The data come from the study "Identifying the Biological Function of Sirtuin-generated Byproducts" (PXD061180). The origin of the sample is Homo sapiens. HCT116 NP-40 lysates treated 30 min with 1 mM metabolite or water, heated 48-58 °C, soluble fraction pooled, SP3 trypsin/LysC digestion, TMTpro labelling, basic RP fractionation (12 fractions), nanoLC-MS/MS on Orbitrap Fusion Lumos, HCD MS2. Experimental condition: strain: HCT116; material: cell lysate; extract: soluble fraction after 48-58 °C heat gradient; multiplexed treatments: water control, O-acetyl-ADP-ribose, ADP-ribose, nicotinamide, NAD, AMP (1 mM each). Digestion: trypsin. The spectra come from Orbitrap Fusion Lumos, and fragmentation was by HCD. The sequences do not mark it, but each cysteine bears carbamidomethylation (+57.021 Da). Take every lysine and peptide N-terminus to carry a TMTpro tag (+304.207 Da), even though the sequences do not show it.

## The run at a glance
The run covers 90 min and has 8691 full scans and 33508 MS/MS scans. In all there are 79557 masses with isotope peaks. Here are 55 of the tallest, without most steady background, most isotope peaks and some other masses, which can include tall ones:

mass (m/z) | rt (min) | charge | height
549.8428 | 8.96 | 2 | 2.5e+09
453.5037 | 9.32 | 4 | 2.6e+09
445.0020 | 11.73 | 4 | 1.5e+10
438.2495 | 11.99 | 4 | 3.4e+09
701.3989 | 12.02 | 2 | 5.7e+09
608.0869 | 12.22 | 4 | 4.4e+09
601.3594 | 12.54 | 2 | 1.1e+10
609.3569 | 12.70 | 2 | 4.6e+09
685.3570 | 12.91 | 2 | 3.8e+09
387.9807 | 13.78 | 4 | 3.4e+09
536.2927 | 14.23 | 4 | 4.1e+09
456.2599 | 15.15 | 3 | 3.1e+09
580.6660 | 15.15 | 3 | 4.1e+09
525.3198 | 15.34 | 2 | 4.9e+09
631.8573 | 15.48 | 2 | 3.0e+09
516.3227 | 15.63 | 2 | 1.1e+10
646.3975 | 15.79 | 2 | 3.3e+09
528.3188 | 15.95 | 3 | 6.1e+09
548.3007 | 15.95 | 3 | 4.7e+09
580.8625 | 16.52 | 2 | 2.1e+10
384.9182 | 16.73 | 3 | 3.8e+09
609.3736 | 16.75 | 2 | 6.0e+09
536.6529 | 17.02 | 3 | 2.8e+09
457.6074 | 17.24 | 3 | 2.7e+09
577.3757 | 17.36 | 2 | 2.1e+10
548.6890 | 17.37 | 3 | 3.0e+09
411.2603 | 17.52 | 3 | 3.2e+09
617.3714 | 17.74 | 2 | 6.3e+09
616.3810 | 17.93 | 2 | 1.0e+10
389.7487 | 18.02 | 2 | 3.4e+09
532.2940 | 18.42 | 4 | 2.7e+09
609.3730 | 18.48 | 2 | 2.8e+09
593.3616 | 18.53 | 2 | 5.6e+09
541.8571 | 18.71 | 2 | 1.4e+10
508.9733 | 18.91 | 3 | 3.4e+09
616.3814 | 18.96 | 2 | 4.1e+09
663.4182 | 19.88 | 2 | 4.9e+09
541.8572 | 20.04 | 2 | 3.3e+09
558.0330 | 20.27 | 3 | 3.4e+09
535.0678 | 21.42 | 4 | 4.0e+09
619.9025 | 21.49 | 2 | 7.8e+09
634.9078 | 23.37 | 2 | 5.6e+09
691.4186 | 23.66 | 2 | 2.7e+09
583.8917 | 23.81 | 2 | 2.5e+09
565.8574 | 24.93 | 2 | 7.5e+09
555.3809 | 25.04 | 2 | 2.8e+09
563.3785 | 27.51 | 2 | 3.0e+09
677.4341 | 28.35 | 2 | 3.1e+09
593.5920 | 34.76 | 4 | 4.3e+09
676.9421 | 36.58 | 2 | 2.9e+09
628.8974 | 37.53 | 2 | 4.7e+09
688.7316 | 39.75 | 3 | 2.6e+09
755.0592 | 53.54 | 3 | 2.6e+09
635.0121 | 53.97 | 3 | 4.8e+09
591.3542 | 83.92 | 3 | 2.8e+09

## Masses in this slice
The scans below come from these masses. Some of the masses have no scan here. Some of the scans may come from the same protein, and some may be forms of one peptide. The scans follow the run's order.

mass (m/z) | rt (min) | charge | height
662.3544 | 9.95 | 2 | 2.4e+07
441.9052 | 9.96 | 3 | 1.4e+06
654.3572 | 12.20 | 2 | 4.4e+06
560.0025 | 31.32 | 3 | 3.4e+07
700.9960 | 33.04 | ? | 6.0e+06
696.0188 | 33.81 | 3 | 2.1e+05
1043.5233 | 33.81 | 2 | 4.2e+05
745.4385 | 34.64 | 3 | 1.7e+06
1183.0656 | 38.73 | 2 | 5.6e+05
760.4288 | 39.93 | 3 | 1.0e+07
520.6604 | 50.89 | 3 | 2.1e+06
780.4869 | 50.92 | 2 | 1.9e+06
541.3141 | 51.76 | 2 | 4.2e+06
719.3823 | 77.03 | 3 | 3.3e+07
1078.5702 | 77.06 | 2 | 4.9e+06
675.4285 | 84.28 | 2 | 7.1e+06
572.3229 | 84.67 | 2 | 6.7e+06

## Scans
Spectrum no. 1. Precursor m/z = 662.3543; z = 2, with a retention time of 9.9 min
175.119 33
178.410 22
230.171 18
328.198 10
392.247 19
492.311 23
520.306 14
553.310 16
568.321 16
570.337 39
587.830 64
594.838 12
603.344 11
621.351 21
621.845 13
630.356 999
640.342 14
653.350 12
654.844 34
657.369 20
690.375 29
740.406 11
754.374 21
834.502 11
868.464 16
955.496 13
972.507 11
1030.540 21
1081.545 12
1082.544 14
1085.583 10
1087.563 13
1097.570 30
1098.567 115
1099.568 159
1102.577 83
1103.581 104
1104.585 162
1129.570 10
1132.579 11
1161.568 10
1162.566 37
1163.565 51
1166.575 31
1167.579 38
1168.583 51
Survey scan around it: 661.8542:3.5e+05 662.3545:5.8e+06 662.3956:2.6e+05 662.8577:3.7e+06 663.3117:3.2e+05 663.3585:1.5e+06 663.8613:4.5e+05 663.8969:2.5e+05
Suggested sequence: SQM(+15.99)SPQGLR, 90%
Fragment matches:
* 175.12 = y1
* 570.34 = y5
* 657.37 = y6
* 392.25 = b1
* 520.31 = b2
* 754.37 = b4
* 328.20 = y3-NH3
* 553.31 = y5-NH3
* 640.34 = y6-NH3
* 740.41 = y7-CH4SO
* 868.46 = y8-CH4SO
* 603.34 = b3-CH4SO
* 690.38 = b4-CH4SO
* 972.51 = b7-CH4SO
* 492.31 = a2
* 630.36 = prec-CH4SO 2+
* 653.35 = prec-H2O 2+

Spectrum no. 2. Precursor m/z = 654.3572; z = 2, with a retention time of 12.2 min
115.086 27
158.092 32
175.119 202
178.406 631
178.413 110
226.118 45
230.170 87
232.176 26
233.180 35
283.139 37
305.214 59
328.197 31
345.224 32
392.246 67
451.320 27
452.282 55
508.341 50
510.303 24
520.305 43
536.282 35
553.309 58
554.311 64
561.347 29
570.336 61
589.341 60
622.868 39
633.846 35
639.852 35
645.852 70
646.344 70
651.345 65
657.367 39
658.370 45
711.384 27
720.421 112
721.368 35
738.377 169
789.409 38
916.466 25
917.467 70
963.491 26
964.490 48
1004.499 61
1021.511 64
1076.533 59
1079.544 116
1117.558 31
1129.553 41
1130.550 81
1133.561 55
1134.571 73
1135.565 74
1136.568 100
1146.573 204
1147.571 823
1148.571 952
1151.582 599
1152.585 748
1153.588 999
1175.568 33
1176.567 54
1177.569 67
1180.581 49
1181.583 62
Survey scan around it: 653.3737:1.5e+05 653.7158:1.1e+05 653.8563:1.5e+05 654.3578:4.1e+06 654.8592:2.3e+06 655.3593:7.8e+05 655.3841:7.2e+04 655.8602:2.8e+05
Compared with scan 1, the neutral mass is about 15.99 Da lighter. The peaks in common include scan 1's b1, b2, y1, y5 and y6. Moved by the same mass: that scan's b4 to 738.38.
Suggested sequence: SQMSPQGLR, 90%
Fragment matches:
* 175.12 = y1
* 345.22 = y3
* 570.34 = y5
* 657.37 = y6
* 916.47 = y8
* 392.25 = b1
* 520.31 = b2
* 651.35 = b3
* 738.38 = b4
* 963.49 = b6
* 158.09 = y1-NH3
* 328.20 = y3-NH3
* 553.31 = y5-NH3
* 305.21 = whole tag

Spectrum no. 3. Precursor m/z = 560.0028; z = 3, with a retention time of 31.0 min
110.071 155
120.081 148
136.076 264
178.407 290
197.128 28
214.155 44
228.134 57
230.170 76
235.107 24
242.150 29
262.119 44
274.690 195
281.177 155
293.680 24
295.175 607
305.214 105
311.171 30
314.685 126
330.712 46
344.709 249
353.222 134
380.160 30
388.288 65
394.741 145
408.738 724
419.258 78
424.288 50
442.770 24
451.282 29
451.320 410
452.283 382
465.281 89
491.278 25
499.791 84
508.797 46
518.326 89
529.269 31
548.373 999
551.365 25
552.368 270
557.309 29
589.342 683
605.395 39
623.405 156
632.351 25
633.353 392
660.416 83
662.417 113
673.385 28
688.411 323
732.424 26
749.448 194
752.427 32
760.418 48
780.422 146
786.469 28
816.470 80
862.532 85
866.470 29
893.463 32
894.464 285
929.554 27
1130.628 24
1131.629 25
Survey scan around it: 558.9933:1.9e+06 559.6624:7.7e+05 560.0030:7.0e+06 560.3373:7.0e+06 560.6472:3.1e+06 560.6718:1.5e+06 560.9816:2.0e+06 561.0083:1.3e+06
Suggested sequence: FHVQLSNPK, 99%
Fragment matches:
* 451.32 = y1
* 548.37 = y2
* 274.69 = y2 2+
* 662.42 = y3
* 749.45 = y4
* 862.53 = y5
* 452.28 = b1
* 589.34 = b2
* 295.18 = b2 2+
* 688.41 = b3
* 344.71 = b3 2+
* 816.47 = b4
* 408.74 = b4 2+
* 929.55 = b5
* 465.28 = b5 2+
* 508.80 = b6 2+
* 1130.63 = b7
* 732.42 = y4-NH3
* 499.79 = b6-H2O 2+
* 557.31 = b7-NH3 2+
* 424.29 = a1
* 660.42 = a3
* 214.16 = int. QL-CO
* 228.13 = int. VQ
* 242.15 = int. QL
* 110.07 = imm. H
* 120.08 = imm. F
* 305.21 = whole tag
* 1131.63 = b7 isotope

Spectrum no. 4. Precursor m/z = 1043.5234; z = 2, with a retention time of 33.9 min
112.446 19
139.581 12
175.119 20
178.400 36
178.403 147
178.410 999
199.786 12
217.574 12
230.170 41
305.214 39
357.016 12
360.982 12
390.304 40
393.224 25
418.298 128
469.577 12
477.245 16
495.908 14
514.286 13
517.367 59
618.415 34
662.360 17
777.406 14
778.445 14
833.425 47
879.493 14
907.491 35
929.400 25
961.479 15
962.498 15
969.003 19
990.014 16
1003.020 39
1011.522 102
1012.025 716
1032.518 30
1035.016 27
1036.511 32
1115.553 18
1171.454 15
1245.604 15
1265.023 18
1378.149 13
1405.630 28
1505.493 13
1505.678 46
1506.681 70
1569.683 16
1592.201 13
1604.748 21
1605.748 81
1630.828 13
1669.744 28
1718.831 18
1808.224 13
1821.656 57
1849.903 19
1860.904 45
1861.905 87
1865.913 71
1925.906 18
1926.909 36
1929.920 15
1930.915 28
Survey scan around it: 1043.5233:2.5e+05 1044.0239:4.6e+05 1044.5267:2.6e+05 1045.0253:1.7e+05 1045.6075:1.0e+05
Suggested sequence: LVTCEM(+15.99)AQGGGPATAFR, 99%
Fragment matches:
* 175.12 = y1
* 393.22 = y3
* 662.36 = y6
* 833.43 = y9
* 961.48 = y10
* 1032.52 = y11
* 1569.68 = y15
* 418.30 = b1
* 517.37 = b2
* 618.42 = b3
* 778.45 = b4
* 907.49 = b5
* 477.25 = y4-NH3
* 1115.55 = y12-CH4SO
* 1505.68 = y15-CH4SO
* 1604.75 = y16-CH4SO
* 1036.51 = b6-H2O
* 390.30 = a1
* 879.49 = a5
* 1011.52 = prec-CH4SO 2+
* 1035.02 = prec-NH3 2+
* 305.21 = whole tag
* 1506.68 = y15-CH4SO isotope

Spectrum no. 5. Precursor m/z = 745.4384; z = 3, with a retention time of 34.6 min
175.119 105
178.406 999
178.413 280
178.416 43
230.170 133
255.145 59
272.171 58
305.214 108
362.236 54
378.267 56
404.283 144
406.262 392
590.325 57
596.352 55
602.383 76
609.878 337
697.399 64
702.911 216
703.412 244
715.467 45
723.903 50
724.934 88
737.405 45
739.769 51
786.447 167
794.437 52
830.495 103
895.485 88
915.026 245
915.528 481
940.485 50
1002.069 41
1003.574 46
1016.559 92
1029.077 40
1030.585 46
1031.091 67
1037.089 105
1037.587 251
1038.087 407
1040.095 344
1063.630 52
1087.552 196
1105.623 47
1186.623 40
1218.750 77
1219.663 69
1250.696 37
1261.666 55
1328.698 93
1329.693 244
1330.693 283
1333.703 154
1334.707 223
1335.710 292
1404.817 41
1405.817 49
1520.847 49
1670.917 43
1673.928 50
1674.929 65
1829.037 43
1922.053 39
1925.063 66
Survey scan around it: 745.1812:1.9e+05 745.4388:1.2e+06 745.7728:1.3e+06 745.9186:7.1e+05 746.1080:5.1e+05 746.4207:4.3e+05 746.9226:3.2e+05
Suggested sequence: TPVIDADKPVSSQLR, 99%
Fragment matches:
* 175.12 = y1
* 590.33 = y5
* 786.45 = y7
* 1218.75 = y8
* 609.88 = y8 2+
* 1404.82 = y10
* 702.91 = y10 2+
* 1829.04 = y14
* 915.03 = y14 2+
* 406.26 = b1
* 602.38 = b3
* 715.47 = b4
* 830.50 = b5
* 1016.56 = b7
* 724.93 = b8 2+
* 378.27 = a1
* 739.77 = prec-NH3 3+
* 305.21 = whole tag
* 703.41 = y10 2+ isotope
* 915.53 = y14 2+ isotope
* 1405.82 = y10 isotope

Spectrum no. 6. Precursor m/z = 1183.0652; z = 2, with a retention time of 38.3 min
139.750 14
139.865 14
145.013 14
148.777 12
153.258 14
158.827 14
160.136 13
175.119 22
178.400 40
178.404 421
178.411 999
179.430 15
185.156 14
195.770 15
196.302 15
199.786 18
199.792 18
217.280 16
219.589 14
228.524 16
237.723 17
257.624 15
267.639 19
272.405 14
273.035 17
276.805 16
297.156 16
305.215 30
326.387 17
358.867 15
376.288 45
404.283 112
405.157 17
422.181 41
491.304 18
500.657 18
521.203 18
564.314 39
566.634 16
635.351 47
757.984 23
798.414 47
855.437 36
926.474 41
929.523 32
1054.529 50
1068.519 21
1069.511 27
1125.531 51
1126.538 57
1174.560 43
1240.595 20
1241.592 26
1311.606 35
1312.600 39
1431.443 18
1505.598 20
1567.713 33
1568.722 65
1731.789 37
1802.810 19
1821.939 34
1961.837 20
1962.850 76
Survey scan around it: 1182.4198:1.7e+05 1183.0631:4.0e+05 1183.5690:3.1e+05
Suggested sequence: VCAYGAQGEGPYSSLVSCR, 99%
Fragment matches:
* 175.12 = y1
* 422.18 = y3
* 1068.52 = y9
* 1125.53 = y10
* 1311.61 = y12
* 1567.71 = y15
* 1961.84 = y18
* 404.28 = b1
* 564.31 = b2
* 635.35 = b3
* 798.41 = b4
* 855.44 = b5
* 926.47 = b6
* 1054.53 = b7
* 1240.60 = b9
* 1731.79 = b14
* 405.16 = y3-NH3
* 376.29 = a1
* 1174.56 = prec-NH3 2+
* 305.22 = whole tag
* 1126.54 = y10 isotope
* 1241.59 = b9 isotope
* 1312.60 = y12 isotope

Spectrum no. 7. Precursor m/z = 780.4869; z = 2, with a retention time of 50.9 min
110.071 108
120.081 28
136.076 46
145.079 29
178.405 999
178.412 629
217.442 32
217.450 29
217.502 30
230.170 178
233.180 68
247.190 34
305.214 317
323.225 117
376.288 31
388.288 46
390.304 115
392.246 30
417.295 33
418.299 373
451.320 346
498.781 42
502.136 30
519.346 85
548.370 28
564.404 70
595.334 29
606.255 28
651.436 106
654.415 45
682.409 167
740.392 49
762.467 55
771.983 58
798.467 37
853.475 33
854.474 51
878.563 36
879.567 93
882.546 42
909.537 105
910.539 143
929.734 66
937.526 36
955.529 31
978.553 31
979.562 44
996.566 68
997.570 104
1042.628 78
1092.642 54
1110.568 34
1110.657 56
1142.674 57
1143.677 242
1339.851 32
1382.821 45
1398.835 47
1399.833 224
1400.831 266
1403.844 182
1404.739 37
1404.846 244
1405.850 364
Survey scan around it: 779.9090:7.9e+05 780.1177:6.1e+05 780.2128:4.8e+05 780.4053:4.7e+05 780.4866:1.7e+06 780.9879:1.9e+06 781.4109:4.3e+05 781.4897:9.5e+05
Suggested sequence: ITYVQSLK, 99%
Fragment matches:
* 451.32 = y1
* 564.40 = y2
* 651.44 = y3
* 878.56 = y5
* 1142.67 = y7
* 418.30 = b1
* 519.35 = b2
* 682.41 = b3
* 909.54 = b5
* 996.57 = b6
* 762.47 = y4-NH3
* 978.55 = b6-H2O
* 390.30 = a1
* 654.42 = a3
* 136.08 = imm. Y
* 305.21 = whole tag

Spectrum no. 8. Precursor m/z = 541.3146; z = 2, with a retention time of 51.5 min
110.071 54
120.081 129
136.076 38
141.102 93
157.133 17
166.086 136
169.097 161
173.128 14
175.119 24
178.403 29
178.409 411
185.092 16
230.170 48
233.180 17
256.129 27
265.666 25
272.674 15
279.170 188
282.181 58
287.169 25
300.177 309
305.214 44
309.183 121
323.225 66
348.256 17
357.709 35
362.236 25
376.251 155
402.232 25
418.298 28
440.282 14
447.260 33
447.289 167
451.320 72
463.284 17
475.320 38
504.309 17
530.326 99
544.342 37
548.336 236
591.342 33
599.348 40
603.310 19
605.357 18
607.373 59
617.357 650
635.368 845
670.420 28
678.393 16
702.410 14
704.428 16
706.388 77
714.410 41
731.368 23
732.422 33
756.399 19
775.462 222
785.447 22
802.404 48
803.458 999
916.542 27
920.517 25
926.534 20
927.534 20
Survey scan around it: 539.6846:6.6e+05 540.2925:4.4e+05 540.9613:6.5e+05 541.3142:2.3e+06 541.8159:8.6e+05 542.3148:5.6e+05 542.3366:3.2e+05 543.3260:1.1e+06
Suggested sequence: AATSPALF, 99%
Fragment matches:
* 166.09 = y1
* 279.17 = y2
* 447.26 = y4
* 376.25 = b1
* 447.29 = b2
* 548.34 = b3
* 635.37 = b4
* 732.42 = b5
* 803.46 = b6
* 916.54 = b7
* 530.33 = b3-H2O
* 617.36 = b4-H2O
* 714.41 = b5-H2O
* 785.45 = b6-H2O
* 348.26 = a1
* 607.37 = a4
* 704.43 = a5
* 775.46 = a6
* 141.10 = int. PA-CO
* 169.10 = int. PA
* 185.09 = int. SP
* 256.13 = int. SPA
* 282.18 = int. PAL
* 120.08 = imm. F
* 305.21 = whole tag

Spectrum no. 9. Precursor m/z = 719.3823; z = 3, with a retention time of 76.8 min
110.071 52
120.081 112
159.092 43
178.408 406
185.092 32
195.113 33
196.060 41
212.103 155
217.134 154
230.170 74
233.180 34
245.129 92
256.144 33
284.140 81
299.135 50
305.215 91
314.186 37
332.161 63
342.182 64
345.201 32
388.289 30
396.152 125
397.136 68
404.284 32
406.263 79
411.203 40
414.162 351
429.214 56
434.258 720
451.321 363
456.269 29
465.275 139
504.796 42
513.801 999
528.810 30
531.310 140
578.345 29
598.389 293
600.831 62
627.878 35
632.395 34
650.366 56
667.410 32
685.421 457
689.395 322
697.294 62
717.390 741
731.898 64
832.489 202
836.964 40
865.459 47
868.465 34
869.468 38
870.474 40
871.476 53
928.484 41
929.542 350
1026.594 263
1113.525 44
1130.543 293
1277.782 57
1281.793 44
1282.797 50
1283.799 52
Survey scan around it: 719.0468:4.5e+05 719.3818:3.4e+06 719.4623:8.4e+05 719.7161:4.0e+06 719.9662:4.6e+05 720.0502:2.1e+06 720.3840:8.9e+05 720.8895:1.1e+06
Suggested sequence: EPWPNSDPPFSFK, 99%
Fragment matches:
* 451.32 = y1
* 598.39 = y2
* 685.42 = y3
* 832.49 = y4
* 929.54 = y5
* 465.28 = y5 2+
* 1026.59 = y6
* 513.80 = y6 2+
* 434.26 = b1
* 531.31 = b2
* 717.39 = b3
* 928.48 = b5
* 1130.54 = b7
* 667.41 = y3-H2O
* 456.27 = y5-H2O 2+
* 504.80 = y6-H2O 2+
* 1113.53 = b7-NH3
* 406.26 = a1
* 689.40 = a3
* 195.11 = int. PP
* 212.10 = int. PN
* 217.13 = int. PF-CO
* 245.13 = int. PF
* 256.14 = int. PW-CO
* 284.14 = int. PW
* 299.14 = int. PNS
* 332.16 = int. PFS
* 342.18 = int. PPF
* 414.16 = int. PNSD
* 429.21 = int. PPFS
* 697.29 = int. PWPNSD
* 120.08 = imm. F
* 159.09 = imm. W
* 305.22 = whole tag

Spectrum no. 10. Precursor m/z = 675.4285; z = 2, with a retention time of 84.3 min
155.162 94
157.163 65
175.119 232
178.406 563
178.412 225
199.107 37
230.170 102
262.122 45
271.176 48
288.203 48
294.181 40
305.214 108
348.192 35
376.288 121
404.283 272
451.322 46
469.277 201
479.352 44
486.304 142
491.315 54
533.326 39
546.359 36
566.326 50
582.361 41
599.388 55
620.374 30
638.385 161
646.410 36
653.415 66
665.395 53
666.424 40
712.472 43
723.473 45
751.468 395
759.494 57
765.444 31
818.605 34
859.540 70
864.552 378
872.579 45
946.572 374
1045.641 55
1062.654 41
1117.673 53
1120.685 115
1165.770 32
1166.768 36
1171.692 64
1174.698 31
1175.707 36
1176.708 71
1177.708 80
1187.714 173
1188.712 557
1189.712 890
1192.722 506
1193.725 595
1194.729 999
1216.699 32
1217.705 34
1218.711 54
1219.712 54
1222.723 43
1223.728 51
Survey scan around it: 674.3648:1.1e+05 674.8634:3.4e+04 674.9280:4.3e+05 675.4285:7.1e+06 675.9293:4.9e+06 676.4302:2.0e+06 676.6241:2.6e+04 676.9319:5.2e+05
Suggested sequence: VSFLLPTLR, 99%
Fragment matches:
* 175.12 = y1
* 288.20 = y2
* 486.30 = y4
* 599.39 = y5
* 712.47 = y6
* 859.54 = y7
* 946.57 = y8
* 404.28 = b1
* 491.32 = b2
* 638.39 = b3
* 751.47 = b4
* 864.55 = b5
* 1062.65 = b7
* 271.18 = y2-NH3
* 469.28 = y4-NH3
* 582.36 = y5-NH3
* 620.37 = b3-H2O
* 376.29 = a1
* 723.47 = a4
* 666.42 = prec-H2O 2+
* 348.19 = int. SFL
* 305.21 = whole tag

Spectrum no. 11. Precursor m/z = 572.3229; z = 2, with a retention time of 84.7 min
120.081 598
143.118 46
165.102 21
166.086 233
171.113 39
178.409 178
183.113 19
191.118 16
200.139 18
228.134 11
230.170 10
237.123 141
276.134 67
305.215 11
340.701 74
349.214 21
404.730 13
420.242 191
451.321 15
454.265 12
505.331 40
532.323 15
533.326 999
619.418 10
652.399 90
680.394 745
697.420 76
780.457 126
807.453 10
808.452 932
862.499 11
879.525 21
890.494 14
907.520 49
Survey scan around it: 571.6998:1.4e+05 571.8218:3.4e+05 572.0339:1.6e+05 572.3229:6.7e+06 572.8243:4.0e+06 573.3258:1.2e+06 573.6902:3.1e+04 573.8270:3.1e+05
Suggested sequence: DLFQVAF, 99%
Fragment matches:
* 166.09 = y1
* 237.12 = y2
* 420.24 = b1
* 533.33 = b2
* 680.39 = b3
* 808.45 = b4
* 907.52 = b5
* 890.49 = b5-NH3
* 505.33 = a2
* 652.40 = a3
* 780.46 = a4
* 879.53 = a5
* 143.12 = int. VA-CO
* 171.11 = int. VA
* 200.14 = int. QV-CO
* 228.13 = int. QV
* 276.13 = int. FQ
* 120.08 = imm. F
* 305.22 = whole tag

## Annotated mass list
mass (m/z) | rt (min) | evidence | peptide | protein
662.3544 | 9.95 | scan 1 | SQM(+15.99)SPQGLR | ITGB4
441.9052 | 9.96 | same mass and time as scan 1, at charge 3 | SQM(+15.99)SPQGLR | ITGB4
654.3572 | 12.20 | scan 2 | SQMSPQGLR | ITGB4
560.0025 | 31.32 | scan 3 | FHVQLSNPK | ITGB4
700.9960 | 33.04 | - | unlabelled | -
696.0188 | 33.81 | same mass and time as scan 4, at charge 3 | LVTCEM(+15.99)AQGGGPATAFR | ITGB4
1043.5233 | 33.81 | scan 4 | LVTCEM(+15.99)AQGGGPATAFR | ITGB4
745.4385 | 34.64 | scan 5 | TPVIDADKPVSSQLR | DYNC1H1
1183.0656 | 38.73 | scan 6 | VCAYGAQGEGPYSSLVSCR | ITGB4
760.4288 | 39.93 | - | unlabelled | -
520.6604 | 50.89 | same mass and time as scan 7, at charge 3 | ITYVQSLK | DYNC1H1
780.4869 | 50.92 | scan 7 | ITYVQSLK | DYNC1H1
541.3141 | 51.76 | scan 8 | AATSPALF | DYNC1H1
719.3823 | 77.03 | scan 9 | EPWPNSDPPFSFK | ITGB4
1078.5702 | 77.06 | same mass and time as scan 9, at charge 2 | EPWPNSDPPFSFK | ITGB4
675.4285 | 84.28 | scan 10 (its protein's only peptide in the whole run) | VSFLLPTLR | LRWD1 (rests on one peptide)
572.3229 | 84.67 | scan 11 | DLFQVAF | DYNC1H1

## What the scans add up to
- Scans 1, 2, 3, 4, 6 and 9: 5 peptides of Integrin beta-4 (ITGB4, P16144). These scans cover residues 99-107, 192-204, 1079-1087, 1196-1214 and 1675-1691 of its 1822 residues.
- Scans 5, 7, 8 and 11: 4 peptides of Cytoplasmic dynein 1 heavy chain 1 (DYNC1H1, Q14204). These scans cover residues 122-136, 1170-1177, 3079-3086 and 3862-3868 of its 4646 residues.